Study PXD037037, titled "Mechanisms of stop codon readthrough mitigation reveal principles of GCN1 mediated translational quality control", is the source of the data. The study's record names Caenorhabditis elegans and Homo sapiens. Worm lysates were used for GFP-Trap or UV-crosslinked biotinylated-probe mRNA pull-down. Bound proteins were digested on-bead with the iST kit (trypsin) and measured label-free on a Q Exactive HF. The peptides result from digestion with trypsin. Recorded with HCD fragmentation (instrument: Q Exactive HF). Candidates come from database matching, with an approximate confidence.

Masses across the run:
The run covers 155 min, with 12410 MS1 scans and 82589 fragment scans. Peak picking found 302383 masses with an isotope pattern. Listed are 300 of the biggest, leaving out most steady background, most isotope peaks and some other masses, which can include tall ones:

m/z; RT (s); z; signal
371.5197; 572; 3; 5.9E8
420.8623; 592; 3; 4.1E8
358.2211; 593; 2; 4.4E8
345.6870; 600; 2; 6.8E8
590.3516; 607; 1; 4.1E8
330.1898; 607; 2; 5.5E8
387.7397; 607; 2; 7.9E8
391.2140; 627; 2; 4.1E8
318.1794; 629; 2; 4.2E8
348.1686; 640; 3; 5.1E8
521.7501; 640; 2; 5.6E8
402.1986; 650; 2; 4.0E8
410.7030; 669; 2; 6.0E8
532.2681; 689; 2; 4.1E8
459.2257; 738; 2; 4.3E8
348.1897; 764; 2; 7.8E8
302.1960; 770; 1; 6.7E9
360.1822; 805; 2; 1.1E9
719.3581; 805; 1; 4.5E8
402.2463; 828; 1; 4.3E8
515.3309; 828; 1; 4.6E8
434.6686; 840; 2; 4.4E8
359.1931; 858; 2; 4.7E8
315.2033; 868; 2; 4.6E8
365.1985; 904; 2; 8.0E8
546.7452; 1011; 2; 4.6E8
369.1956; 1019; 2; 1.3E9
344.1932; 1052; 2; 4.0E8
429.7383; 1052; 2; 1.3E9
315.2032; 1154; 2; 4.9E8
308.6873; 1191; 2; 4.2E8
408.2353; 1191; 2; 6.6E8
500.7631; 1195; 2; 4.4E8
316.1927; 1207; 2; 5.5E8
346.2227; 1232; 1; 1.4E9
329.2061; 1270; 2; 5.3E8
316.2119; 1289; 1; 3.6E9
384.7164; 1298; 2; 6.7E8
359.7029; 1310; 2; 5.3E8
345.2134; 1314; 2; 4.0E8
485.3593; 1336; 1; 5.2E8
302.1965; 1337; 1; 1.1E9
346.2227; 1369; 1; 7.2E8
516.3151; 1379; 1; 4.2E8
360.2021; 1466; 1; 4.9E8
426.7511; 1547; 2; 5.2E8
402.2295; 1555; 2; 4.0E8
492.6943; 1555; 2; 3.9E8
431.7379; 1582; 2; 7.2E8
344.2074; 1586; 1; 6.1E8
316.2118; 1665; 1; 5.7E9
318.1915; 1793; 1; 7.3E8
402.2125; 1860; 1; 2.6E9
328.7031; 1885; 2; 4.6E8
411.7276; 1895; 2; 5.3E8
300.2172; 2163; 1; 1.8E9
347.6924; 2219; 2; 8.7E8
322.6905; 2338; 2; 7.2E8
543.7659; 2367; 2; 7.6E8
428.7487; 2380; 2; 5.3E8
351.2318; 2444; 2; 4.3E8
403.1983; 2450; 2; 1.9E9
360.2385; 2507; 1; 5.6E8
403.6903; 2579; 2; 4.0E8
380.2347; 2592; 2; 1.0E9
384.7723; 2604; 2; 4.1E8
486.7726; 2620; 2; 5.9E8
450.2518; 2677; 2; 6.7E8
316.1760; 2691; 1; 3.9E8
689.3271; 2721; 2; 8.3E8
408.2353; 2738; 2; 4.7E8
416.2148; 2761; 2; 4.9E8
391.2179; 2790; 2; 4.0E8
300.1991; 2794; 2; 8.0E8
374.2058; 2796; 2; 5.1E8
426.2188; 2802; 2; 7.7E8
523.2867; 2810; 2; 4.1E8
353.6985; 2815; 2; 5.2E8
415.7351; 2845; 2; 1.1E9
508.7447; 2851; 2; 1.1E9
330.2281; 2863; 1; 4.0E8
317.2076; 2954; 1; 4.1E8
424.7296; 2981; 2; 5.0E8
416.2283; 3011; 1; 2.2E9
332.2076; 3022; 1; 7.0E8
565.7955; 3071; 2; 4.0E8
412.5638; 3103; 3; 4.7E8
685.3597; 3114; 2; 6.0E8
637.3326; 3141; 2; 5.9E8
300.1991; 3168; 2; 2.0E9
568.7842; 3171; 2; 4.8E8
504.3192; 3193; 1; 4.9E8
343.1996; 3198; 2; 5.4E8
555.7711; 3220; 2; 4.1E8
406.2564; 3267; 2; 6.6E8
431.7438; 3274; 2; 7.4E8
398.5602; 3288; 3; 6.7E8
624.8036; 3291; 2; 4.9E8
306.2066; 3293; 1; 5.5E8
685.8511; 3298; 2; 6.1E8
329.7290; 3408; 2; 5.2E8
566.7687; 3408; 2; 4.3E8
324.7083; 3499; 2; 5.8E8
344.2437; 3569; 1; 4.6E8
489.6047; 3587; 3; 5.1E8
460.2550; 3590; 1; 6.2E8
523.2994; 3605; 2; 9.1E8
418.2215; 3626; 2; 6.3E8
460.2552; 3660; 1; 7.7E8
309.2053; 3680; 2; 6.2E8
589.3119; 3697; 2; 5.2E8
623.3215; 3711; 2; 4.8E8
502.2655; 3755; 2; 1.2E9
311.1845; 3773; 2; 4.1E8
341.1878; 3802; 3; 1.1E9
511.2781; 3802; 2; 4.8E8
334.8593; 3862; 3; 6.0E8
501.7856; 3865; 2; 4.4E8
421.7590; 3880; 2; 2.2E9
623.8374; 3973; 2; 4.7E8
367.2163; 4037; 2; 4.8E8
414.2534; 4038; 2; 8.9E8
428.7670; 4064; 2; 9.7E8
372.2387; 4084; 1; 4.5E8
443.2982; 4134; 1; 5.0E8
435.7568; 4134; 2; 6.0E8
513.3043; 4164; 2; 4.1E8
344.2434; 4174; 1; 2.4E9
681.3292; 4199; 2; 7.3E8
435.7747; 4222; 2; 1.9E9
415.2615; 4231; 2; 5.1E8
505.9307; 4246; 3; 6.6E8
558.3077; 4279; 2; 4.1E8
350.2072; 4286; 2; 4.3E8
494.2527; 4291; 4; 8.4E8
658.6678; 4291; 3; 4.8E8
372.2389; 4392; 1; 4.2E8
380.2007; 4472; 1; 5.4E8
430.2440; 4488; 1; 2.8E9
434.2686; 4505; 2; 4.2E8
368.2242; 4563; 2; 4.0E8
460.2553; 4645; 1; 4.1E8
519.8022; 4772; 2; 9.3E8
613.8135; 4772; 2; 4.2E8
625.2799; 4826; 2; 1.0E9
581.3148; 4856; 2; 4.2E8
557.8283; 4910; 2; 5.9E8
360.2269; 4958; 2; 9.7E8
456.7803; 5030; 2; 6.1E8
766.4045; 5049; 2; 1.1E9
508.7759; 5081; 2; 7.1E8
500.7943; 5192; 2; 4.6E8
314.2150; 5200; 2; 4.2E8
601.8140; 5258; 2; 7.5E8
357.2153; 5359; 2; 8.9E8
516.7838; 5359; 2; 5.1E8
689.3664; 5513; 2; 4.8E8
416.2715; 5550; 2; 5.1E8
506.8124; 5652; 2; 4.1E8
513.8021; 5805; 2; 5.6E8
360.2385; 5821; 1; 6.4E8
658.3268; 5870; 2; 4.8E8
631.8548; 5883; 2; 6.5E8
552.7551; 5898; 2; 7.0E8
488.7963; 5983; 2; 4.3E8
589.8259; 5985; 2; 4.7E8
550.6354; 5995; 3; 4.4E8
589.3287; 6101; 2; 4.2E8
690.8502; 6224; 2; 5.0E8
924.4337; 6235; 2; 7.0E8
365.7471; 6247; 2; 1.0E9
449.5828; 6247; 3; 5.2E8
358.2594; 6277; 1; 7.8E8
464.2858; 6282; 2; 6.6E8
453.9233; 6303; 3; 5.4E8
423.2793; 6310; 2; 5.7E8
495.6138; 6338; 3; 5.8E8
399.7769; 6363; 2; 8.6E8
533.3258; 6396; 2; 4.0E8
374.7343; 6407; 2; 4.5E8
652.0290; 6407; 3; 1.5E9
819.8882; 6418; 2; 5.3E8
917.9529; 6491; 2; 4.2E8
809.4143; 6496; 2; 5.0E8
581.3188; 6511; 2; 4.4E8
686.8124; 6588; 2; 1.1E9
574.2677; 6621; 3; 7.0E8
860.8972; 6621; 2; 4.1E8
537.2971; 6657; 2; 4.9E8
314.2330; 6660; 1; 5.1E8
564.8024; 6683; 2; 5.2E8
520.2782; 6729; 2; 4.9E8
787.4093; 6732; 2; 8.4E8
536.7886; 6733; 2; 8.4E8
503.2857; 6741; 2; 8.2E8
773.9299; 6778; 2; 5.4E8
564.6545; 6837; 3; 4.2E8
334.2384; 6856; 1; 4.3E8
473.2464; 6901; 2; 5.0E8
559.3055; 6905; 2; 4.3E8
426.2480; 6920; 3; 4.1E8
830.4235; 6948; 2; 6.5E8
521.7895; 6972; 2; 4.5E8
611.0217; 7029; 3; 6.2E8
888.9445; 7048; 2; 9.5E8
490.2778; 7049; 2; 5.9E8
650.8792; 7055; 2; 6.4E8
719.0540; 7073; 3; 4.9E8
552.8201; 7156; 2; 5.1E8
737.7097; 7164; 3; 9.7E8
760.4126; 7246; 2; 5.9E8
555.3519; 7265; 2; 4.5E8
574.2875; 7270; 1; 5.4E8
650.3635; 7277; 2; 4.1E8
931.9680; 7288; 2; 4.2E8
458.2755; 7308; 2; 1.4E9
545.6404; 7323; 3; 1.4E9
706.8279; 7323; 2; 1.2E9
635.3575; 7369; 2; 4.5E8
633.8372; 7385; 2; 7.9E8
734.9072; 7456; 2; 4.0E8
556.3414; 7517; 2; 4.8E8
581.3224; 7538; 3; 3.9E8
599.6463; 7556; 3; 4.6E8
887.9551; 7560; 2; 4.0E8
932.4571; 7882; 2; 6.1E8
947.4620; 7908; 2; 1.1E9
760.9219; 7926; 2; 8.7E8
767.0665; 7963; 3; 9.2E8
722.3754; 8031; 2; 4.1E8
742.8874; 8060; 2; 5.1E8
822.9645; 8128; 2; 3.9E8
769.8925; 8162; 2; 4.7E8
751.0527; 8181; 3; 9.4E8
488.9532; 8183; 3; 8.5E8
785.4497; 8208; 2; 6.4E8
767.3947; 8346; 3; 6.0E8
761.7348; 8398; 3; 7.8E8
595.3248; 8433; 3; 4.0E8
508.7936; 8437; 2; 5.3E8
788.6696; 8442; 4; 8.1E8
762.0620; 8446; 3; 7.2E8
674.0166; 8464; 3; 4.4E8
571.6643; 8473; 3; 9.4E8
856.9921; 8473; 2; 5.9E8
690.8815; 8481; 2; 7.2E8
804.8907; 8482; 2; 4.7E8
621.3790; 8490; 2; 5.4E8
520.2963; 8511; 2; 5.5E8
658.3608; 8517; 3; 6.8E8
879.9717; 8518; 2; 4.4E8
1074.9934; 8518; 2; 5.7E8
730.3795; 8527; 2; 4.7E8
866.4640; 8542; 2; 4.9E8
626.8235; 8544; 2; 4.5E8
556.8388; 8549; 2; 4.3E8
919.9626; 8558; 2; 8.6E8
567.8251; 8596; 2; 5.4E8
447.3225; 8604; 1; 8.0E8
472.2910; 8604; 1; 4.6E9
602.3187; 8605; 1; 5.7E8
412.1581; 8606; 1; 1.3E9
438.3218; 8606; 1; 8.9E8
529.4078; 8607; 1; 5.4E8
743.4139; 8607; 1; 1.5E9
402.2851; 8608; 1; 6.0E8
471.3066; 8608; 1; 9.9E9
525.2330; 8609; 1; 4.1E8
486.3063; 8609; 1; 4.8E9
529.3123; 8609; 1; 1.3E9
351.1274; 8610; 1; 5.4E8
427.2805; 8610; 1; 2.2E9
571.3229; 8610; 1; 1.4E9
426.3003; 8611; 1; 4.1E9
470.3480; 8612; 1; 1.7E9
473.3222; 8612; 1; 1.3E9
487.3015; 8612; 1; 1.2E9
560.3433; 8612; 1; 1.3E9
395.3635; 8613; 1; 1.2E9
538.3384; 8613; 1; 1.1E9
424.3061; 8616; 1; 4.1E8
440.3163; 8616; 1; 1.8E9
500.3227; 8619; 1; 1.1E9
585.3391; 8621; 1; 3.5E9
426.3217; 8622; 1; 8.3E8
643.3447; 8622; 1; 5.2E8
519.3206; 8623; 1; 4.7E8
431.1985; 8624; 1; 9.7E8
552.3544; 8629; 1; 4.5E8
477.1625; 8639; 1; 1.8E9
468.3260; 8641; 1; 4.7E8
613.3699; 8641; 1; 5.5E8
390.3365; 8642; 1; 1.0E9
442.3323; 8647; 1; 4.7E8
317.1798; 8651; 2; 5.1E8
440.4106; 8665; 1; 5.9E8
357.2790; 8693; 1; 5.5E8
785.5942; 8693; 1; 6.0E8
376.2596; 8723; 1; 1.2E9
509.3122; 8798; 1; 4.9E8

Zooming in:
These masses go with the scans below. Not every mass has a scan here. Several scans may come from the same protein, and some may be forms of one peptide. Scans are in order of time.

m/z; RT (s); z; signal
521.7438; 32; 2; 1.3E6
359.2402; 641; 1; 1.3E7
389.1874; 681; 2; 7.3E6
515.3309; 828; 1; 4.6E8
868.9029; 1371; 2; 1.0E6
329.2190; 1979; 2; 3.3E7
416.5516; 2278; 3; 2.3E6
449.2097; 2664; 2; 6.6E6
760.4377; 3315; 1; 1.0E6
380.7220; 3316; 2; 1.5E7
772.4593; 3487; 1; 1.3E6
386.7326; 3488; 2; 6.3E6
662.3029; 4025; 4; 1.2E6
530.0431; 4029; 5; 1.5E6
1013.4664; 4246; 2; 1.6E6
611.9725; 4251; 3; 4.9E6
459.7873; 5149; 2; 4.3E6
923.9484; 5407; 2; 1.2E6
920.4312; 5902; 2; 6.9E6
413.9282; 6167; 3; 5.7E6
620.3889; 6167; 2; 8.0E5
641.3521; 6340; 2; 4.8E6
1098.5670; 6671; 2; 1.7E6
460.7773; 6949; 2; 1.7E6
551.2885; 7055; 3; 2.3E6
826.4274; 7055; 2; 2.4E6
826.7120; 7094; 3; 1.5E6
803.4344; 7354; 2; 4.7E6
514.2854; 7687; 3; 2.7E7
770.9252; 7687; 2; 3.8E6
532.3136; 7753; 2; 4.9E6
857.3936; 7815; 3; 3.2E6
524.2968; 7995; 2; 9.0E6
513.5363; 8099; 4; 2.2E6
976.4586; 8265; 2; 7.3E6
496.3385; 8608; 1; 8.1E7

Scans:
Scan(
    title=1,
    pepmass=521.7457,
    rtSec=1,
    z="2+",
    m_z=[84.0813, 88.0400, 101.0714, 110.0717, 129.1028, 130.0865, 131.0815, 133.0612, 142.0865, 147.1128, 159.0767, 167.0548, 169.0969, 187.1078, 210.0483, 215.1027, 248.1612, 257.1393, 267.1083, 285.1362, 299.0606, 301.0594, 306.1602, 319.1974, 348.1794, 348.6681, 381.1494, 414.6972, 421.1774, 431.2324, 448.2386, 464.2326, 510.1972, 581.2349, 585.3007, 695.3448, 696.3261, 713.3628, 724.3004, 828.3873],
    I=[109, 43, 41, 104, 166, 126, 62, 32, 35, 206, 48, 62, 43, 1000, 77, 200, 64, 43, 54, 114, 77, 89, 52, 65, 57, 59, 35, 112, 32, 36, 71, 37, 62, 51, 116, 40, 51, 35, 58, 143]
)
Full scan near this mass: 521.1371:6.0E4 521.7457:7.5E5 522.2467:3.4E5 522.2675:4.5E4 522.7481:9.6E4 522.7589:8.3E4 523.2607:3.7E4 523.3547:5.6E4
Peptide: DVDQHEATK (prob. 0.99)
From: Small ribosomal subunit protein eS19 (rps-19, O18650)
Assigned peaks:
Imm-K-NH3: 84.0813
a1: 88.0400
Imm-Q: 101.0714
Imm-H: 110.0717
y1-H2O: 129.1028
y1-NH3: 130.0865
y1: 147.1128
a2: 187.1078
b2: 215.1027
y2: 248.1612
internal-HE: 267.1083
y3: 319.1974
y6-H2O 2+: 348.1794
y6-NH3 2+: 348.6681
y7 2+: 414.6972
y4: 448.2386
y8 2+: 464.2326
internal-DQHE: 510.1972
y5: 585.3007
y6-H2O: 695.3448
y6-NH3: 696.3261
y6: 713.3628
b6: 724.3004
y7: 828.3873

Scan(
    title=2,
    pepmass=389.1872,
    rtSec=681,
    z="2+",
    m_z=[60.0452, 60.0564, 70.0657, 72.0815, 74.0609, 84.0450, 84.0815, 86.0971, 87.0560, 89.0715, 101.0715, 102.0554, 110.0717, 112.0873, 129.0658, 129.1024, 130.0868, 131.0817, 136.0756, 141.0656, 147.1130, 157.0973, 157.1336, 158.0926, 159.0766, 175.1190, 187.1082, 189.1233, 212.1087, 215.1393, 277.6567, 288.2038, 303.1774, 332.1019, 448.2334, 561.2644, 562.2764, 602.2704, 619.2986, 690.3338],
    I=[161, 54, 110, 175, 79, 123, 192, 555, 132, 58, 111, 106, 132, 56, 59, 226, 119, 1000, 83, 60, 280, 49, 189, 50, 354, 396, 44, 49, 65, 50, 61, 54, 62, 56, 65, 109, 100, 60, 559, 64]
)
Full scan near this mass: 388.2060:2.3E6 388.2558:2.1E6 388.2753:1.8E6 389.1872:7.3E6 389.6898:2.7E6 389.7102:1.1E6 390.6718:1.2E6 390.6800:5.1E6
Peptide: SAGNC[+57.0215]LR (prob. 0.99)
From: Small ribosomal subunit protein eS19 (rps-19, O18650)
Assigned peaks:
a1: 60.0452
Imm-L/I: 86.0971
Imm-N: 87.0560
internal-AG-CO: 101.0715
Imm-R-NH3: 112.0873
internal-AG: 129.0658
a2: 131.0817
b2-H2O: 141.0656
y1-NH3: 158.0926
b2: 159.0766
y1: 175.1190
y2: 288.2038
internal-GNC[+57.0215]: 332.1019
y3: 448.2334
y4: 562.2764
y5-NH3: 602.2704
y5: 619.2986
y6: 690.3338

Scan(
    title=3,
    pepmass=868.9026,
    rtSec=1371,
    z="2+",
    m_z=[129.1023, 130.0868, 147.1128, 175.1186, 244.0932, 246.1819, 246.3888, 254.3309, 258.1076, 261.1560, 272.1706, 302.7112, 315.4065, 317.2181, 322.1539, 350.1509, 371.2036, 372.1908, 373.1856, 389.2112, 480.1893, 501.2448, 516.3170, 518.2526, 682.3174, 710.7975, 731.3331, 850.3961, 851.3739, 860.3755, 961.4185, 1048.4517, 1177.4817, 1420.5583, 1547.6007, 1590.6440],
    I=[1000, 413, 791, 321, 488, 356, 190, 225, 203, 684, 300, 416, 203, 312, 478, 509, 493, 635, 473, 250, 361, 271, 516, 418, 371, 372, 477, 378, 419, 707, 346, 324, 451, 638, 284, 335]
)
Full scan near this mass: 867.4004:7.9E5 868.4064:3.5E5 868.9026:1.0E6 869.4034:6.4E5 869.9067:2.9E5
Peptide: RSETGAEETSEQDAVK (prob. 0.99)
From: RutC family protein C23G10.2 (C23G10.2, Q10121)
Assigned peaks:
y1-H2O: 129.1023
y1-NH3: 130.0868
y1: 147.1128
y2: 246.1819
internal-GAE: 258.1076
y3: 317.2181
b3: 373.1856
b13 2+: 710.7975
b7: 731.3331
b8: 860.3755
b9: 961.4185
b10: 1048.4517
b11: 1177.4817
b13: 1420.5583

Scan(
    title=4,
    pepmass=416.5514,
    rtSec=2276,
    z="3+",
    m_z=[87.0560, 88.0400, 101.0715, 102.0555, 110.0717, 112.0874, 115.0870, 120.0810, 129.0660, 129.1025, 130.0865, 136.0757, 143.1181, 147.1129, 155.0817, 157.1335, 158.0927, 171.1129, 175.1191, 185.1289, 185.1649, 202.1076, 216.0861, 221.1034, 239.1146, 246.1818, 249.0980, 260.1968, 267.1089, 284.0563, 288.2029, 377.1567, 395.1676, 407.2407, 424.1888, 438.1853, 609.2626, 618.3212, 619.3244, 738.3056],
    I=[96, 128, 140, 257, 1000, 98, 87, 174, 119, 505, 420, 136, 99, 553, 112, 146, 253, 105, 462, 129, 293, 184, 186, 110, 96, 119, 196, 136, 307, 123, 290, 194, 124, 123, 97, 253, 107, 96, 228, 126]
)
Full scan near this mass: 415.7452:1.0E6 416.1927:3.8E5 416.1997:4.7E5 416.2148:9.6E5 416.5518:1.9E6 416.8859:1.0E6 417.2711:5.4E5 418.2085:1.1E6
Peptide: HEQVDEHLLK (prob. 0.99)
From: Piwi domain-containing protein (vsra-1, A0ACB0XJX6)
Assigned peaks:
Imm-D: 88.0400
Imm-Q: 101.0715
Imm-E: 102.0555
Imm-H: 110.0717
y1-H2O: 129.1025
y1-NH3: 130.0865
y1: 147.1129
a2: 239.1146
b2-H2O: 249.0980
y2: 260.1968
b2: 267.1089
b3-H2O: 377.1567
b3: 395.1676
b7 2+: 438.1853
b5: 609.2626
b6: 738.3056

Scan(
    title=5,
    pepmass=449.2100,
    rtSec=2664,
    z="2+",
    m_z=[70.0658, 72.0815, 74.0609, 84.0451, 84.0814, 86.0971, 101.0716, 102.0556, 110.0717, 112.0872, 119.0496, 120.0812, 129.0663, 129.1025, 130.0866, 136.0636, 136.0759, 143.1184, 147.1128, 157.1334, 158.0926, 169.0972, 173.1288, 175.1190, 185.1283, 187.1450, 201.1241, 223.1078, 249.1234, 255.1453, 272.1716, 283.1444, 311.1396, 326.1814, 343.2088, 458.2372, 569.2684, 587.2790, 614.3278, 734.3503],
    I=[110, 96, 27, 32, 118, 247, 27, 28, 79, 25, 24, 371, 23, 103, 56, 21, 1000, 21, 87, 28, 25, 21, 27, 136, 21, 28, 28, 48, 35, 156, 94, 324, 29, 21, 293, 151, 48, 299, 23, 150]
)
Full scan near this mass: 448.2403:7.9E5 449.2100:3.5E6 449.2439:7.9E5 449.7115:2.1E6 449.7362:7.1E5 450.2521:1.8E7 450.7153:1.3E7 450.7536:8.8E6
Peptide: YFEDAPR (prob. 0.99)
From: Serrate RNA effector molecule homolog (srrt-1, Q966L5)
Assigned peaks:
Imm-P: 70.0658
Imm-E-H2O: 84.0451
Imm-E: 102.0556
Imm-R-NH3: 112.0872
Imm-F: 120.0812
Imm-Y: 136.0759
y1-NH3: 158.0926
internal-AP: 169.0972
y1: 175.1190
y2-NH3: 255.1453
y2: 272.1716
a2: 283.1444
b2: 311.1396
y3-NH3: 326.1814
y3: 343.2088
y4: 458.2372
y5-H2O: 569.2684
y5: 587.2790
y6: 734.3503

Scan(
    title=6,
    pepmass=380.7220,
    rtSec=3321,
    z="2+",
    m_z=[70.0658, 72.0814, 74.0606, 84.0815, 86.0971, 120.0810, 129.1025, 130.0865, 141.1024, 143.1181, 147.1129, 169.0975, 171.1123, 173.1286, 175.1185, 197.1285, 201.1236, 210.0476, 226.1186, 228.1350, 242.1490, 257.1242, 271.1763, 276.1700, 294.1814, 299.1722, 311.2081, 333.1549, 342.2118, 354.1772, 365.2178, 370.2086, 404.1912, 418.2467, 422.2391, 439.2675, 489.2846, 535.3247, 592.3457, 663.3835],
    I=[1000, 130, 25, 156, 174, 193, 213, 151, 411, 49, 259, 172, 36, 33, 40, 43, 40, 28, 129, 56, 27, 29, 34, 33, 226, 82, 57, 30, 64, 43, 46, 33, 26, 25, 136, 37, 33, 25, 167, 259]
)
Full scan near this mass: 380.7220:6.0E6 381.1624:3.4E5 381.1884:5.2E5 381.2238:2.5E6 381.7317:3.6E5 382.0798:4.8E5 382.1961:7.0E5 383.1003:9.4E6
Peptide: PAGIGAFK (prob. 0.99)
From: Small ribosomal subunit protein eS19 (rps-19, O18650)
Assigned peaks:
Imm-P: 70.0658
Imm-K-NH3: 84.0815
Imm-L/I: 86.0971
Imm-F: 120.0810
y1-H2O: 129.1025
y1-NH3: 130.0865
a2: 141.1024
internal-GI-CO: 143.1181
y1: 147.1129
b2: 169.0975
internal-GI: 171.1123
b3: 226.1186
internal-GIG: 228.1350
internal-AGI: 242.1490
y2-H2O: 276.1700
y2: 294.1814
internal-AGIG: 299.1722
y3: 365.2178
y4: 422.2391
y5: 535.3247
y6: 592.3457
y7: 663.3835

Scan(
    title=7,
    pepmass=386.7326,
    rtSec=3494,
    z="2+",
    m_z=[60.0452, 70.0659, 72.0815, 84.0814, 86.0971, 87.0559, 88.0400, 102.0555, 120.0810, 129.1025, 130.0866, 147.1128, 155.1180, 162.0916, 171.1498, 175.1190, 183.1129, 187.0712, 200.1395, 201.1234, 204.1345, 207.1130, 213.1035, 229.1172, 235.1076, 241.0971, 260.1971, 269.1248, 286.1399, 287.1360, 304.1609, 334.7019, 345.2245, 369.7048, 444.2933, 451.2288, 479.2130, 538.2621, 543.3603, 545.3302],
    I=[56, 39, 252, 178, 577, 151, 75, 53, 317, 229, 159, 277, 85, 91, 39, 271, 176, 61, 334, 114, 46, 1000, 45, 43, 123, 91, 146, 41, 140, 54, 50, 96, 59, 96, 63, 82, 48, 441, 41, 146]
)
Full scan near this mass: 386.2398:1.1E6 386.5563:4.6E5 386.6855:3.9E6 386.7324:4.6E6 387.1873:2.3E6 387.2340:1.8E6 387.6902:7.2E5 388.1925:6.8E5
Peptide: NLGEVLK (prob. 0.85) or other (prob. 0.15)
From: RutC family protein C23G10.2 (C23G10.2, Q10121)
Assigned peaks:
Imm-V: 72.0815
Imm-K-NH3: 84.0814
Imm-L/I: 86.0971
a1: 87.0559
Imm-E: 102.0555
y1-H2O: 129.1025
y1-NH3: 130.0866
y1: 147.1128
a2: 200.1395
y2: 260.1971
internal-GEV: 286.1399
y5: 545.3302

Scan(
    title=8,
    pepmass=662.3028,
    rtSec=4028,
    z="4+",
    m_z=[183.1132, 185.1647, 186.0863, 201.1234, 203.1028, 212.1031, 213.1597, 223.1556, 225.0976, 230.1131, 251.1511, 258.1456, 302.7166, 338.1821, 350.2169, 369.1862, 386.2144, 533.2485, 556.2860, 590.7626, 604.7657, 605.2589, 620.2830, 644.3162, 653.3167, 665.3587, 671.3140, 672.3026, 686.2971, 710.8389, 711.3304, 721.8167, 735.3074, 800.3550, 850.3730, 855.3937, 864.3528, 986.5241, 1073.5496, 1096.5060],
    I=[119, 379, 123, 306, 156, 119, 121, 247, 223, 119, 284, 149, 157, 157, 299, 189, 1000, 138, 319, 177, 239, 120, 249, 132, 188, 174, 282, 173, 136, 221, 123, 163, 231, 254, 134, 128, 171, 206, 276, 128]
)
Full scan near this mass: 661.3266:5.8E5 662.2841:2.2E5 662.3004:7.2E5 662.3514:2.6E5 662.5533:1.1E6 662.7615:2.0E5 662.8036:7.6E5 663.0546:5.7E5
Peptide: IVHSIDFYNHGHYAQEDSM[+15.9949]PNR (prob. 0.90)
From: Serrate RNA effector molecule homolog (srrt-1, Q966L5)
Assigned peaks:
internal-SI-H2O: 183.1132
a2: 185.1647
internal-SI: 201.1234
internal-PN: 212.1031
b2: 213.1597
internal-HS: 225.0976
internal-HSI: 338.1821
b3: 350.2169
y3-NH3: 369.1862
y3: 386.2144
y4: 533.2485
y5-CH4SO: 556.2860
y5: 620.2830
b6: 665.3587
y6-CH4SO: 671.3140
b12 2+: 710.8389
y6: 735.3074
y7-CH4SO: 800.3550
y7: 864.3528

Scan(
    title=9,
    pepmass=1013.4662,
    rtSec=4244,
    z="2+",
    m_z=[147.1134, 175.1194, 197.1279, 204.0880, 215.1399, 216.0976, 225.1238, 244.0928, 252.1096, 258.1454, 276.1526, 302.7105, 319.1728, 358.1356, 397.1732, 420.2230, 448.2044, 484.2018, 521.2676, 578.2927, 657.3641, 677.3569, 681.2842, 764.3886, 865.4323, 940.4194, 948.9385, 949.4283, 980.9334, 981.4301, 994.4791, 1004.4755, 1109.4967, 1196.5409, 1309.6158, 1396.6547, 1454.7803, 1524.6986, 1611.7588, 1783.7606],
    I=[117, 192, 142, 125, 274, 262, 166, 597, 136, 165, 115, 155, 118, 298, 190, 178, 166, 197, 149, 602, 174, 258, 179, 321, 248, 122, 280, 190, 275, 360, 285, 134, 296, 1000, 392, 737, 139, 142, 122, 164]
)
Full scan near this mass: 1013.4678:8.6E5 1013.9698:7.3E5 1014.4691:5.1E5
Peptide: EIGDSQSLSDETSVGTTSGR (prob. 0.99)
From: Laminin subunit alpha lam-3 (lam-3, G5ECE3)
Assigned peaks:
y1: 175.1194
a2: 215.1399
internal-SQ: 216.0976
b2-H2O: 225.1238
internal-VGT: 258.1454
y3: 319.1728
b4-H2O: 397.1732
y4: 420.2230
b5-H2O: 484.2018
y5: 521.2676
y6: 578.2927
y7: 677.3569
y8: 764.3886
y9: 865.4323
y19-NH3 2+: 940.4194
y19 2+: 948.9385
y10: 994.4791
precursor-H2O 2+: 1004.4755
y11: 1109.4967
y12: 1196.5409
y13: 1309.6158
y14: 1396.6547
y15: 1524.6986
y16: 1611.7588
y18: 1783.7606

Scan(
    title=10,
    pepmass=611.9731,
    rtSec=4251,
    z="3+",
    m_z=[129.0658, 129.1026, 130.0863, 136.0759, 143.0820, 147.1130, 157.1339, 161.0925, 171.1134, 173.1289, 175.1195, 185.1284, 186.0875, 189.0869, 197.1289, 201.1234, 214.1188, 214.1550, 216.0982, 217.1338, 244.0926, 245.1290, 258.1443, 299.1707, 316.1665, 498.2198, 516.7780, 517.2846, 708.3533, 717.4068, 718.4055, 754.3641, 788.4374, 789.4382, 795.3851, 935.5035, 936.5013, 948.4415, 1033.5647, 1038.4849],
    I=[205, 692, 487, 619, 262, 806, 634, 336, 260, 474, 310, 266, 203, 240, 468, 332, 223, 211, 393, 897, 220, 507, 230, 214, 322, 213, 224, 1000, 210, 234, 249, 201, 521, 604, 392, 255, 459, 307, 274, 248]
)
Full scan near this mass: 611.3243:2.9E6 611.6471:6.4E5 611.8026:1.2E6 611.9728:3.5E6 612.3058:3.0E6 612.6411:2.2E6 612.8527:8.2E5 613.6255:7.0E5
Peptide: LGQSQATSLGHDVETYK (prob. 0.90)
From: transketolase (tkt-1, O17759)
Assigned peaks:
y1-H2O: 129.1026
y1-NH3: 130.0863
Imm-Y: 136.0759
y1: 147.1130
b2: 171.1134
b3: 299.1707
y6: 754.3641
y8: 948.4415

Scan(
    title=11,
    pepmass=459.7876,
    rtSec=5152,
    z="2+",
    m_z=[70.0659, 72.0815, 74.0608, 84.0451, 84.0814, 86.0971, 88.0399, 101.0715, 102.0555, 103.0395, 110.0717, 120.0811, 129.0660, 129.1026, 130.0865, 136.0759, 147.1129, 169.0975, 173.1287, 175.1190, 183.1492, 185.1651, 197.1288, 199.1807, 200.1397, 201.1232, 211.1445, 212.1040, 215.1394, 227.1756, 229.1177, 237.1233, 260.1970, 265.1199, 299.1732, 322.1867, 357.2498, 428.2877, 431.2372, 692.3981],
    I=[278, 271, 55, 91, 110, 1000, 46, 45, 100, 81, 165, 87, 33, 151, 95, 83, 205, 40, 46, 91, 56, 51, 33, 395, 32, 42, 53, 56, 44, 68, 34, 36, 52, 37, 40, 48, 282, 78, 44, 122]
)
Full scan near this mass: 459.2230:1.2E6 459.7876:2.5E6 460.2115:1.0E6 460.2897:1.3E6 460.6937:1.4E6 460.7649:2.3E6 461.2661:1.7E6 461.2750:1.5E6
Peptide: LITYAPLK (prob. 0.99)
From: Proteasome activator complex subunit 4 (C14C10.5, Q17971)
Assigned peaks:
Imm-P: 70.0659
Imm-T: 74.0608
Imm-K-NH3: 84.0814
Imm-L/I: 86.0971
y1-H2O: 129.1026
y1-NH3: 130.0865
Imm-Y: 136.0759
y1: 147.1129
internal-AP: 169.0975
internal-PL-CO: 183.1492
internal-IT-H2O: 197.1288
a2: 199.1807
internal-PL: 211.1445
internal-IT: 215.1394
b2: 227.1756
internal-TY-CO: 237.1233
y2: 260.1970
internal-TY: 265.1199
y3: 357.2498
y4: 428.2877
y6: 692.3981

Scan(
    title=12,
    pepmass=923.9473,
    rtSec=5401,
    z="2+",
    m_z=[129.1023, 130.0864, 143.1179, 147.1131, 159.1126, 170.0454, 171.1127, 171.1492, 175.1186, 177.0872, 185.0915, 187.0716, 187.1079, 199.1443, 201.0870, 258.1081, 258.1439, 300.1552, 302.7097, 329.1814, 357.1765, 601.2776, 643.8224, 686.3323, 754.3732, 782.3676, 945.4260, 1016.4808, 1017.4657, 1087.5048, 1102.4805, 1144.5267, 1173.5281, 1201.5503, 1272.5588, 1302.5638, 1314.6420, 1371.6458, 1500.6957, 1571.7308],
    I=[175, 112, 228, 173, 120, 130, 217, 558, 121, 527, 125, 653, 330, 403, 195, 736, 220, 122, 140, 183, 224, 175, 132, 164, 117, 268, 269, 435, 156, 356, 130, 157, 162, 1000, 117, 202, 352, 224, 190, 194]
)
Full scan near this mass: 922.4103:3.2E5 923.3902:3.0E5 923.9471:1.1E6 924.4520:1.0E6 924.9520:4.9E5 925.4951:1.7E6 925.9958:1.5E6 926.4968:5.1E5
Peptide: VVTTEDHYAAGGIGEAVSA (prob. 0.99)
From: transketolase (tkt-1, O17759)
Assigned peaks:
internal-GI-CO: 143.1179
internal-VS-CO: 159.1126
internal-GI: 171.1127
a2: 171.1492
y2: 177.0872
internal-GE: 187.0716
internal-VS: 187.1079
b2: 199.1443
internal-EA: 201.0870
internal-GEA: 258.1081
y3-H2O: 258.1439
internal-IGE: 300.1552
y4-H2O: 329.1814
internal-GIGE: 357.1765
b12 2+: 601.2776
b14 2+: 686.3323
a7: 754.3732
b7: 782.3676
b8: 945.4260
b10: 1087.5048
b11: 1144.5267
b12: 1201.5503
b13: 1314.6420
b14: 1371.6458
b15: 1500.6957
b16: 1571.7308

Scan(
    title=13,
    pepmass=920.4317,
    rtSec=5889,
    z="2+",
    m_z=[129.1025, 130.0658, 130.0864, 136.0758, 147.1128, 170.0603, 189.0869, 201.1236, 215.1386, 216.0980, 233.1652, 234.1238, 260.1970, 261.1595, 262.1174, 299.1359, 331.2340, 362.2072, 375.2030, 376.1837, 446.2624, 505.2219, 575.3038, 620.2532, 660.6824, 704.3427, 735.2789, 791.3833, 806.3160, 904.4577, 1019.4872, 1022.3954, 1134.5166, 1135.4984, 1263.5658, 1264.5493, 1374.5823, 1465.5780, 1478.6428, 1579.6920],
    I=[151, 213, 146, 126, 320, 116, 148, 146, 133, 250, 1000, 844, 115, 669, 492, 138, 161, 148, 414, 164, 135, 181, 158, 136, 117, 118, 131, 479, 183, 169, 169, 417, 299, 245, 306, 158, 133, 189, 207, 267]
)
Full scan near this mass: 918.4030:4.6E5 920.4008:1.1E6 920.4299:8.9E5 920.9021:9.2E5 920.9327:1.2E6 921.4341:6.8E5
Peptide: FLTSQEDDISEEDAIK (prob. 0.99)
From: Serrate RNA effector molecule homolog (srrt-1, Q966L5)
Assigned peaks:
y1-H2O: 129.1025
y1-NH3: 130.0864
y1: 147.1128
internal-TS: 189.0869
internal-IS: 201.1236
internal-LT: 215.1386
internal-SQ: 216.0980
a2: 233.1652
y2: 260.1970
b2: 261.1595
y3: 331.2340
b3: 362.2072
y4: 446.2624
y5: 575.3038
y6: 704.3427
y7: 791.3833
y8: 904.4577
y9: 1019.4872
y10: 1134.5166
y11: 1263.5658
y12-NH3: 1374.5823
y13: 1478.6428
y14: 1579.6920

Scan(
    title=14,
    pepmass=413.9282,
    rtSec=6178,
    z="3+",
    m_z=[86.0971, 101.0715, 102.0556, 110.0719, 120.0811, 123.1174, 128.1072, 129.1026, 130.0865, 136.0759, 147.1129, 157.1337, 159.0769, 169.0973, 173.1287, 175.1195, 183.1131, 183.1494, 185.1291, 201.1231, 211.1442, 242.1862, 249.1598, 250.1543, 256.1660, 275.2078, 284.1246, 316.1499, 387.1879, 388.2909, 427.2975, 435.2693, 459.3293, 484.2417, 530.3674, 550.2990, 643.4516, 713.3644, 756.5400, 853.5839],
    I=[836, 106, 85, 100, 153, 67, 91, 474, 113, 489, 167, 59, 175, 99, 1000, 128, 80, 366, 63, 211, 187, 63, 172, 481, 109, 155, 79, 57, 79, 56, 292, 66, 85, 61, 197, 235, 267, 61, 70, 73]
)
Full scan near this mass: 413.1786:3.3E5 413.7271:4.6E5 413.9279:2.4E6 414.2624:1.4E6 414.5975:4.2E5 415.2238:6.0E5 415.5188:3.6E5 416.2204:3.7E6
Peptide: TVDAPILAAIKK (prob. 0.99)
From: Large ribosomal subunit protein eL6 (rpl-6, P47991)
Assigned peaks:
Imm-L/I: 86.0971
y1-H2O: 129.1026
y1-NH3: 130.0865
y1: 147.1129
internal-LA-CO: 157.1337
internal-AP: 169.0973
a2: 173.1287
b2-H2O: 183.1131
internal-PI-CO: 183.1494
internal-LA: 185.1291
b2: 201.1231
internal-PI: 211.1442
internal-IK: 242.1862
internal-LAA: 256.1660
y2: 275.2078
internal-DAP: 284.1246
b3: 316.1499
b4: 387.1879
y3: 388.2909
y8 2+: 427.2975
y4: 459.3293
b5: 484.2417
y5: 530.3674
y6: 643.4516
y7: 756.5400
y8: 853.5839

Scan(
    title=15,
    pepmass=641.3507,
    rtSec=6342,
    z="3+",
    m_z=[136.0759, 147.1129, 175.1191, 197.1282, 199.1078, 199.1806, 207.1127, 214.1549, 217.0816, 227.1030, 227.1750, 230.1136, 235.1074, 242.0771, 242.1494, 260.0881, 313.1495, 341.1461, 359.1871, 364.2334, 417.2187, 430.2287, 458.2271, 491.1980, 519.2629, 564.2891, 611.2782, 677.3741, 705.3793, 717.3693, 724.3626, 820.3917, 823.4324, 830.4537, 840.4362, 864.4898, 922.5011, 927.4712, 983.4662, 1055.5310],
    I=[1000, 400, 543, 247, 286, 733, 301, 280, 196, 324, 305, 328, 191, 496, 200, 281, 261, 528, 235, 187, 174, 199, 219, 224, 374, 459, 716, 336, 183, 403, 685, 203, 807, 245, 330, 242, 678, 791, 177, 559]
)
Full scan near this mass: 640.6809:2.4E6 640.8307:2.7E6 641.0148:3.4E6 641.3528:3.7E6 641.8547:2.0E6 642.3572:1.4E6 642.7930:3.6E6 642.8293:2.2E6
Peptide: LLHHTDIPESEFQIIK as its M+2 isotope (prob. 0.75) or other (prob. 0.25)
From: Syntaxin-binding protein 1 (uncp-18, O44412), if the peptide is right
Assigned peaks:
y1: 147.1129
a2: 199.1806
b2: 227.1750
b6 2+: 359.1871
b3: 364.2334
b6: 717.3693
b7: 830.4537
y7: 864.4898

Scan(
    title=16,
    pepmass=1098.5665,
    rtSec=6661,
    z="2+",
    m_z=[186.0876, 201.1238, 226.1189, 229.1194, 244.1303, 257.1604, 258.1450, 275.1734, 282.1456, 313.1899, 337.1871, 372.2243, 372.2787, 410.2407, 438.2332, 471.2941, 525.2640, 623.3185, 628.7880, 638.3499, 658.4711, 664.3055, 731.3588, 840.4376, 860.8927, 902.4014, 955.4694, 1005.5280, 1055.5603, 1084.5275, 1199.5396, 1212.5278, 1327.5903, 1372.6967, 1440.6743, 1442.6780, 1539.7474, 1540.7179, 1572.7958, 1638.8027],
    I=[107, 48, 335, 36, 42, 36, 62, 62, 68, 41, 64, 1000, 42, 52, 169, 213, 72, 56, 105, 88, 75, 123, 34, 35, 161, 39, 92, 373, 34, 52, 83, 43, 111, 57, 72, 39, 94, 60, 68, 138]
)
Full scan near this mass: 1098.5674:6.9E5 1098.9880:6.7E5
Peptide: GQPPSGVSITTDEDGALVVPQK as its M+1 isotope (prob. 0.90)
From: Serrate RNA effector molecule homolog (srrt-1, Q966L5)
Assigned peaks:
b2: 186.0876
internal-SI: 201.1238
internal-QP: 226.1189
internal-SGV: 244.1303
y2-H2O: 257.1604
y2-NH3: 258.1450
y2: 275.1734
internal-PPS: 282.1456
y3: 372.2243
internal-PPSGV: 438.2332
y4: 471.2941
internal-PPSGVS: 525.2640
b7: 623.3185
y20 2+: 1005.5280
y10: 1055.5603
y13: 1372.6967
y15: 1572.7958

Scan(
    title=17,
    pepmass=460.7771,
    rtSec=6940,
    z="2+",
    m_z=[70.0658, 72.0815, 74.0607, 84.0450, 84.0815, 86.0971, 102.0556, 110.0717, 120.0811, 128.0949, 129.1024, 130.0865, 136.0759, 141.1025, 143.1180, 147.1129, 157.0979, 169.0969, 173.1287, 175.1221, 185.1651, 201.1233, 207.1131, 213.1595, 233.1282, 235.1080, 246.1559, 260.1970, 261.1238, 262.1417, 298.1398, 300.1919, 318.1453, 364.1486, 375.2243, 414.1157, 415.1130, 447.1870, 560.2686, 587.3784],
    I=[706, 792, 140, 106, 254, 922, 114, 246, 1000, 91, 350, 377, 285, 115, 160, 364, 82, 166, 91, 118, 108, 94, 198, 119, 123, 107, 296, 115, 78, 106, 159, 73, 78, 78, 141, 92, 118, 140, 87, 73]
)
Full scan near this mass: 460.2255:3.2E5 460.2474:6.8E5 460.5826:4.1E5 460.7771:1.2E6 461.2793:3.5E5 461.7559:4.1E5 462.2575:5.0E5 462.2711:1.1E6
Peptide: FSVLVLDK (prob. 0.98)
From: Syntaxin-binding protein 1 (uncp-18, O44412)
Assigned peaks:
Imm-V: 72.0815
Imm-K-NH3: 84.0815
Imm-L/I: 86.0971
Imm-F: 120.0811
y1-H2O: 129.1024
y1-NH3: 130.0865
y1: 147.1129
internal-VL-CO: 185.1651
a2: 207.1131
internal-VL: 213.1595
b2: 235.1080
y2: 262.1417
internal-SVL: 300.1919
y3: 375.2243
y5: 587.3784

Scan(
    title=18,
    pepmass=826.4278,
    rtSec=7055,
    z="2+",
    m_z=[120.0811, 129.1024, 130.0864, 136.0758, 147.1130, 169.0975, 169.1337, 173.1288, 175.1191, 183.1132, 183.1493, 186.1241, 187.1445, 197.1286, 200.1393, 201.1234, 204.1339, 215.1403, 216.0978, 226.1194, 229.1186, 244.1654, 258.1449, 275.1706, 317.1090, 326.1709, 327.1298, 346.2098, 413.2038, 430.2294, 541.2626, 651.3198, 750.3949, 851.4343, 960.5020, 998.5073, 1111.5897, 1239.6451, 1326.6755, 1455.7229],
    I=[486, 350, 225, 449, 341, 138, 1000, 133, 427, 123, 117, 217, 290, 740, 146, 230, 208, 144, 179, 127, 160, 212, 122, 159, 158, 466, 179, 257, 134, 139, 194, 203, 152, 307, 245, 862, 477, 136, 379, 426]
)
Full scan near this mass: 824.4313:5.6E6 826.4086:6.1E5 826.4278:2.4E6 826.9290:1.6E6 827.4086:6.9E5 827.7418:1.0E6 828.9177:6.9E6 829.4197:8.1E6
Peptide: PVESQIFTVNSQFR (prob. 0.99)
From: Syntaxin-binding protein 1 (uncp-18, O44412)
Assigned peaks:
Imm-F: 120.0811
a2: 169.1337
internal-TV-CO: 173.1288
y1: 175.1191
internal-TV-H2O: 183.1132
b2: 197.1286
internal-TV: 201.1234
internal-SQ: 216.0978
internal-VE: 229.1186
b3: 326.1709
b4: 413.2038
b5: 541.2626
y5: 651.3198
y6: 750.3949
y7: 851.4343
y8: 998.5073
y9: 1111.5897
y10: 1239.6451
y11: 1326.6755
y12: 1455.7229

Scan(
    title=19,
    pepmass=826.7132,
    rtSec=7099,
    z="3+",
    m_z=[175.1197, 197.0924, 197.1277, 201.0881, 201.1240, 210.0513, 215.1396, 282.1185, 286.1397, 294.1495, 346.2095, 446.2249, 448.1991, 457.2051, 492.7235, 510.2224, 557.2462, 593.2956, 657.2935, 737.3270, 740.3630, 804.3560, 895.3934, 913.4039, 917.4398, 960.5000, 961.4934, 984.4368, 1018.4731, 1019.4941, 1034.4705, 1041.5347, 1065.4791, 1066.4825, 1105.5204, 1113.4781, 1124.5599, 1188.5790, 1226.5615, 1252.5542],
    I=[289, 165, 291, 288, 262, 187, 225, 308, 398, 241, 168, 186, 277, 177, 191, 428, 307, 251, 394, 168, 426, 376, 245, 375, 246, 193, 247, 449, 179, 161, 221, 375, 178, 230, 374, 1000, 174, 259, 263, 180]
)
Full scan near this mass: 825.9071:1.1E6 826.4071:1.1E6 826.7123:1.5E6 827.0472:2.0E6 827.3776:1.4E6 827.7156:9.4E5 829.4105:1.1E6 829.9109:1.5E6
Peptide: SGHPTSSTSAAEIM[+15.9949]STLFFSEM[+15.9949]K (prob. 0.99)
From: transketolase (tkt-1, O17759)
Assigned peaks:
internal-TL-H2O: 197.1277
internal-AE: 201.0881
internal-TL: 215.1396
b3: 282.1185
internal-PTS: 286.1397
y2: 294.1495
y4-CH4SO: 446.2249
b10-H2O 2+: 448.1991
b10 2+: 457.2051
b11 2+: 492.7235
y4: 510.2224
b12 2+: 557.2462
y5-CH4SO: 593.2956
y5: 657.2935
b8-H2O: 737.3270
y6-CH4SO: 740.3630
y6: 804.3560
b10-H2O: 895.3934
b10: 913.4039
y7: 917.4398
b11: 984.4368
y8: 1018.4731
y9: 1105.5204
b12: 1113.4781
b13: 1226.5615
y10: 1252.5542

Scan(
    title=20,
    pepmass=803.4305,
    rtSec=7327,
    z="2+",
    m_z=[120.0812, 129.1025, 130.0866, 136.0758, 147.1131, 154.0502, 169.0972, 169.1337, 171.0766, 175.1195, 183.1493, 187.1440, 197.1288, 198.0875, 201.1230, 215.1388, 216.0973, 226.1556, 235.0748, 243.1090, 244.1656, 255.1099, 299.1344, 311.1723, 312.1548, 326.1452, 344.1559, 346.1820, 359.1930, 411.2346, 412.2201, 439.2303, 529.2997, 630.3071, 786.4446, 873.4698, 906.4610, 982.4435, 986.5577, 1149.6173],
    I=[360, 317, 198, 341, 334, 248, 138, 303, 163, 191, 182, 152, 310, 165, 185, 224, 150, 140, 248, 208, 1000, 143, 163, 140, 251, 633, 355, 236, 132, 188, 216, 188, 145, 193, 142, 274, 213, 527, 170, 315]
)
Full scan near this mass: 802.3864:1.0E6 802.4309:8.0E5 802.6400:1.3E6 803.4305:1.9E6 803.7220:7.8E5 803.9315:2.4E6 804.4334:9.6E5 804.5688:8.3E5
Peptide: AGNTIYLSGSLGLDPK (prob. 0.99)
From: RutC family protein C23G10.2 (C23G10.2, Q10121)
Assigned peaks:
y1-H2O: 129.1025
y1-NH3: 130.0866
Imm-Y: 136.0758
y1: 147.1131
internal-TI-CO: 187.1440
internal-TI-H2O: 197.1288
internal-NT-H2O: 198.0875
internal-LS: 201.1230
internal-TI: 215.1388
internal-NT: 216.0973
y2-H2O: 226.1556
b3: 243.1090
y2: 244.1656
b4-H2O: 326.1452
b4: 344.1559
y3: 359.1930
b5-H2O: 439.2303
y5: 529.2997
y8: 786.4446
y9: 873.4698
y10: 986.5577
y11: 1149.6173

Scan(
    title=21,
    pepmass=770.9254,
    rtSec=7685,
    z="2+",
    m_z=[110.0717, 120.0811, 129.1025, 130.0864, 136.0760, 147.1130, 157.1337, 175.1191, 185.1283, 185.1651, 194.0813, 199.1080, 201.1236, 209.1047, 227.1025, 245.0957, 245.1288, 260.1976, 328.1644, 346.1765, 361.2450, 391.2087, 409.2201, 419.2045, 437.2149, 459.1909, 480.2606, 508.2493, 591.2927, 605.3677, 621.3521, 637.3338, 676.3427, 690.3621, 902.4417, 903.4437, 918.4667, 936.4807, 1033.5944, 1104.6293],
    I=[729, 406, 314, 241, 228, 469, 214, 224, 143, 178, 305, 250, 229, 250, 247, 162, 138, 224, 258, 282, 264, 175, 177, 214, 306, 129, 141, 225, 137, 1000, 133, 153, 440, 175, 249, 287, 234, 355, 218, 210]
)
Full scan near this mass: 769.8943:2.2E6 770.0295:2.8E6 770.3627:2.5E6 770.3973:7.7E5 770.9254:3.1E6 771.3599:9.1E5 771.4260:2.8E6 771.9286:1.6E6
Peptide: EGIHATVIDPFTIK (prob. 0.99)
From: transketolase (tkt-1, O17759)
Assigned peaks:
Imm-H: 110.0717
Imm-F: 120.0811
y1-H2O: 129.1025
y1-NH3: 130.0864
y1: 147.1130
internal-TV: 201.1236
internal-HA: 209.1047
internal-PF: 245.1288
y2: 260.1976
internal-PFT-H2O: 328.1644
internal-PFT: 346.1765
y3: 361.2450
a4: 409.2201
b4-H2O: 419.2045
b4: 437.2149
a5: 480.2606
b5: 508.2493
b6-H2O: 591.2927
y5: 605.3677
y11 2+: 621.3521
b7-H2O: 690.3621
b9-H2O: 918.4667
b9: 936.4807
y9: 1033.5944
y10: 1104.6293

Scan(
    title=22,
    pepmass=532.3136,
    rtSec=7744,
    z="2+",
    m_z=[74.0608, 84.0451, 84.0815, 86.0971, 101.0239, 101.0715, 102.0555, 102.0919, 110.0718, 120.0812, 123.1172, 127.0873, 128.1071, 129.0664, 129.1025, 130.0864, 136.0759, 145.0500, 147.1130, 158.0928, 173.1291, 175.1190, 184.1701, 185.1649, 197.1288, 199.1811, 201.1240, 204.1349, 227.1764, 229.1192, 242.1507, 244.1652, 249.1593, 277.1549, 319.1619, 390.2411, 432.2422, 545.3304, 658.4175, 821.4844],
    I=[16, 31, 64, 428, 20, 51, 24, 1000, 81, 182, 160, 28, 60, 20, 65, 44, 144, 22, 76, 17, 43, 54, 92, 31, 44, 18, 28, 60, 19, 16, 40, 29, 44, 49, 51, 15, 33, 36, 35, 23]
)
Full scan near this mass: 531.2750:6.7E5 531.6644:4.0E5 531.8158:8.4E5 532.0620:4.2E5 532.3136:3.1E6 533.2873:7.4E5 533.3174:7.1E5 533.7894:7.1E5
Peptide: GALYLLIDGK as its M+1 isotope (prob. 0.90)
From: Proteasome activator complex subunit 4 (C14C10.5, Q17971)
Assigned peaks:
Imm-K-NH3: 84.0815
Imm-L/I: 86.0971
a2: 101.0715
b2: 129.0664
y1-H2O: 129.1025
y1-NH3: 130.0864
Imm-Y: 136.0759
y1: 147.1130
y2: 204.1349
b3: 242.1507
y3: 319.1619
internal-LYL: 390.2411
y4: 432.2422
y5: 545.3304
y6: 658.4175
y7: 821.4844

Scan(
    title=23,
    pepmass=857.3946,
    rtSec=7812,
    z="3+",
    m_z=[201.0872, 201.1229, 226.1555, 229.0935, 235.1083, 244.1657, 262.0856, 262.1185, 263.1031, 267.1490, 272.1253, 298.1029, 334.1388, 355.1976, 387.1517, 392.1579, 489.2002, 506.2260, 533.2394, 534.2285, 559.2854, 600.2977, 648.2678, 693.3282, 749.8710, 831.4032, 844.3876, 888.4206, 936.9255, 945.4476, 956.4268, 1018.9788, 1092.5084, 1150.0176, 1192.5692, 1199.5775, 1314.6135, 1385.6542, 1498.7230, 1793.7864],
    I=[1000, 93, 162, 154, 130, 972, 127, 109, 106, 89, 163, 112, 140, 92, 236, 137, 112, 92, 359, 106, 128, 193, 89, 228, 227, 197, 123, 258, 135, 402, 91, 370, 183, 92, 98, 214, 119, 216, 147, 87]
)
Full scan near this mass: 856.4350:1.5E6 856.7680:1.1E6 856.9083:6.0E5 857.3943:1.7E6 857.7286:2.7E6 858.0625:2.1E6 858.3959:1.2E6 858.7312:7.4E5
Peptide: AEADFFNNYLADAQRPVDC[+57.0215]EPK (prob. 0.99)
From: Serrate RNA effector molecule homolog (srrt-1, Q966L5)
Assigned peaks:
b2: 201.0872
y2-H2O: 226.1555
internal-NN: 229.0935
internal-DF-CO: 235.1083
y2: 244.1657
internal-FN: 262.1185
internal-DF: 263.1031
b3: 272.1253
internal-ADF: 334.1388
y3-H2O: 355.1976
b4: 387.1517
internal-NNY: 392.1579
y4: 533.2394
y10 2+: 600.2977
y5: 648.2678
y12 2+: 693.3282
y13 2+: 749.8710
y14 2+: 831.4032
y7: 844.3876
y15 2+: 888.4206
y16-NH3 2+: 936.9255
y16 2+: 945.4476
y17 2+: 1018.9788
y18 2+: 1092.5084
y19 2+: 1150.0176
y10: 1199.5775
y11: 1314.6135
y12: 1385.6542
y13: 1498.7230

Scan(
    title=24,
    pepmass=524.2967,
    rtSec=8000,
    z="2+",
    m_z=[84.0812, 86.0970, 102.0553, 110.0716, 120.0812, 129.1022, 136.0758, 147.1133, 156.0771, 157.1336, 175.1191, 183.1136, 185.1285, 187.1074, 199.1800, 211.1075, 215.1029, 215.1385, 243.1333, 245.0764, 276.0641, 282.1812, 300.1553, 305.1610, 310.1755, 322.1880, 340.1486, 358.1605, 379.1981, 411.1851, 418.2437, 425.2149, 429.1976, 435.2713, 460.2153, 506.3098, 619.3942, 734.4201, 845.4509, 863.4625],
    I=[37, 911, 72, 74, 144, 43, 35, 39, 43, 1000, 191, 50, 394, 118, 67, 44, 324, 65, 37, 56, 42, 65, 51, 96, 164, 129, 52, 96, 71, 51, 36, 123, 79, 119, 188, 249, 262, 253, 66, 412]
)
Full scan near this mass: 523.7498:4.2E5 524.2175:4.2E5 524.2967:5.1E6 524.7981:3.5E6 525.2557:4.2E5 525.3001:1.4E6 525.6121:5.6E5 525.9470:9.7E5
Peptide: ALEDLAIFR (prob. 0.99)
From: transketolase (tkt-1, O17759)
Assigned peaks:
Imm-L/I: 86.0970
Imm-E: 102.0553
Imm-F: 120.0812
a2: 157.1336
y1: 175.1191
b2: 185.1285
internal-LE-CO: 215.1385
internal-LE: 243.1333
internal-ED: 245.0764
internal-DLA: 300.1553
y2-NH3: 305.1610
y2: 322.1880
internal-LED-H2O: 340.1486
internal-LED: 358.1605
b4-H2O: 411.1851
y3-NH3: 418.2437
b4: 429.1976
y3: 435.2713
y4: 506.3098
y5: 619.3942
y6: 734.4201
y7-H2O: 845.4509
y7: 863.4625

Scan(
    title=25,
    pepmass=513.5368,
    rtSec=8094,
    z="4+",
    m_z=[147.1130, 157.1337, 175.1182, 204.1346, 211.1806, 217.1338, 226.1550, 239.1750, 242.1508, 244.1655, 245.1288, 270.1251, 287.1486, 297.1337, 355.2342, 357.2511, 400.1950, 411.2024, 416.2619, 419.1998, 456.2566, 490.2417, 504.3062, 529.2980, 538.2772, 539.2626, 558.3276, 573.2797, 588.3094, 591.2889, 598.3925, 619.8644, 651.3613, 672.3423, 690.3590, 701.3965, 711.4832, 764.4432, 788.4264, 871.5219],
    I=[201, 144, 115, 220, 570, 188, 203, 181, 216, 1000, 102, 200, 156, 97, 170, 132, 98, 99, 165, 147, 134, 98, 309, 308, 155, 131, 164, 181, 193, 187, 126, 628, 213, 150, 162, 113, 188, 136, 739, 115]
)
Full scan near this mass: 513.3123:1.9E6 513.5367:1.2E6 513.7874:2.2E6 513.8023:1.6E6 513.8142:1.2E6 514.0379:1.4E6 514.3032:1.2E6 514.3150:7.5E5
Peptide: EGIHATVIDPFTIKPLDGK (prob. 0.90)
From: transketolase (tkt-1, O17759)
Assigned peaks:
y1: 147.1130
y2: 204.1346
b4-H2O: 419.1998
b5-H2O: 490.2417
y5: 529.2980
y10 2+: 558.3276
b6-H2O: 591.2889
b7-H2O: 690.3590
y8: 871.5219

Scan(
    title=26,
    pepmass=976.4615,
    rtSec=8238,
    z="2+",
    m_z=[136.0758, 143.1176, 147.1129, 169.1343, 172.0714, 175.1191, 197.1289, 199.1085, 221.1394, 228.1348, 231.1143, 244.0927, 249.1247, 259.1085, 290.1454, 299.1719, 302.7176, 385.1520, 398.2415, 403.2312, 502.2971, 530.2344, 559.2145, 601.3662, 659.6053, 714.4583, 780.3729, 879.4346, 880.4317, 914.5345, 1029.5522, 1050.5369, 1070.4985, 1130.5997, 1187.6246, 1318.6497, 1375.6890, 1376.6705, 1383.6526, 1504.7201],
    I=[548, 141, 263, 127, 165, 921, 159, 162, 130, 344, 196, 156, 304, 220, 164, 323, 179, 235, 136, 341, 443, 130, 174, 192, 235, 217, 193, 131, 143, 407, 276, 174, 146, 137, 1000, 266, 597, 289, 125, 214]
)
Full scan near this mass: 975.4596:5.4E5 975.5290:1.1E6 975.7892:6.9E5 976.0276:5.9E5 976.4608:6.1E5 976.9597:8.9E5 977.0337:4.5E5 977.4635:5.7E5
Peptide: EFGNEGMGTDAELVVLDR (prob. 0.99)
From: Syntaxin-binding protein 1 (uncp-18, O44412)
Assigned peaks:
internal-GN: 172.0714
y1: 175.1191
internal-NE: 244.0927
a2: 249.1247
b2-H2O: 259.1085
y2: 290.1454
y3: 403.2312
y4: 502.2971
b5-H2O: 559.2145
y5: 601.3662
y6: 714.4583
y8: 914.5345
y9: 1029.5522
y10: 1130.5997
y11: 1187.6246
y12: 1318.6497
y13: 1375.6890
y14: 1504.7201

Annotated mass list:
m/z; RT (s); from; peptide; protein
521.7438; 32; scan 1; DVDQHEATK; rps-19
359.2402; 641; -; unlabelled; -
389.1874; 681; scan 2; SAGNC[+57.0215]LR; rps-19
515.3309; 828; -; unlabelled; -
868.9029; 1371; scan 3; RSETGAEETSEQDAVK; C23G10.2
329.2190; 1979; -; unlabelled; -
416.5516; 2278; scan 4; HEQVDEHLLK; vsra-1
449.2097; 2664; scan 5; YFEDAPR; srrt-1
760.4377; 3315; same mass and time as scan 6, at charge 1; PAGIGAFK; rps-19
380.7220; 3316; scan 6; PAGIGAFK; rps-19
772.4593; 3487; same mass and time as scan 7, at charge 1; NLGEVLK; C23G10.2
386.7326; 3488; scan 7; NLGEVLK; C23G10.2
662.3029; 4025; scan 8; IVHSIDFYNHGHYAQEDSM[+15.9949]PNR; srrt-1
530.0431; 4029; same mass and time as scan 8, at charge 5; IVHSIDFYNHGHYAQEDSM[+15.9949]PNR; srrt-1
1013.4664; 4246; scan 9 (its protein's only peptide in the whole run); EIGDSQSLSDETSVGTTSGR; lam-3 (rests on one peptide)
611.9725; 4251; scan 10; LGQSQATSLGHDVETYK; tkt-1
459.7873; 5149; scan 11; LITYAPLK; C14C10.5
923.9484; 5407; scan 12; VVTTEDHYAAGGIGEAVSA; tkt-1
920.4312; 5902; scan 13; FLTSQEDDISEEDAIK; srrt-1
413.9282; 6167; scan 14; TVDAPILAAIKK; rpl-6
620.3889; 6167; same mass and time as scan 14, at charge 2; TVDAPILAAIKK; rpl-6
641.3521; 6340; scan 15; LLHHTDIPESEFQIIK as its M+2 isotope (uncertain); uncp-18, if the peptide is right
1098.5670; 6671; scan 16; GQPPSGVSITTDEDGALVVPQK as its M+1 isotope; srrt-1
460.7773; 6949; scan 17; FSVLVLDK; uncp-18
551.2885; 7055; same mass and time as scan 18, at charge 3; PVESQIFTVNSQFR; uncp-18
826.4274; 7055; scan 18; PVESQIFTVNSQFR; uncp-18
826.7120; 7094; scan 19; SGHPTSSTSAAEIM[+15.9949]STLFFSEM[+15.9949]K; tkt-1
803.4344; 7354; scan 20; AGNTIYLSGSLGLDPK; C23G10.2
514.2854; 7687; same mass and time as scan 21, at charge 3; EGIHATVIDPFTIK; tkt-1
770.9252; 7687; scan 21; EGIHATVIDPFTIK; tkt-1
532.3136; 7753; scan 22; GALYLLIDGK as its M+1 isotope; C14C10.5
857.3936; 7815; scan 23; AEADFFNNYLADAQRPVDC[+57.0215]EPK; srrt-1
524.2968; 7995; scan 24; ALEDLAIFR; tkt-1
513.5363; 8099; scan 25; EGIHATVIDPFTIKPLDGK; tkt-1
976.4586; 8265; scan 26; EFGNEGMGTDAELVVLDR; uncp-18
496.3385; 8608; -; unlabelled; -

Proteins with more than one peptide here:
- Scans 1, 2 and 6: 3 peptides of Small ribosomal subunit protein eS19 (rps-19, O18650). These scans cover residues 9-17, 69-76 and 95-101 of its 146 residues.
- Scans 3, 7 and 20: 3 peptides of RutC family protein C23G10.2 (C23G10.2, Q10121). These scans cover residues 13-28, 62-77 and 95-101 of its 171 residues.
- Scans 5, 8, 13, 16 and 23: 5 peptides of Serrate RNA effector molecule homolog (srrt-1, Q966L5). These scans cover residues 90-105, 469-490, 498-519, 607-628 and 690-696 of its 712 residues.
- Scans 10, 12, 19, 21, 24 and 25: 6 peptides of transketolase (tkt-1, O17759). These scans cover residues 31-53, 183-199, 428-436, 523-541 and 554-572 of its 618 residues.
- Scans 11 and 22: 2 peptides of Proteasome activator complex subunit 4 (C14C10.5, Q17971). These scans cover residues 1076-1085 and 1336-1343 of its 1908 residues.
- Scans 17, 18 and 26: 3 peptides of Syntaxin-binding protein 1 (uncp-18, O44412). These scans cover residues 29-36, 144-157 and 202-219 of its 562 residues. Scan 15 may belong here too.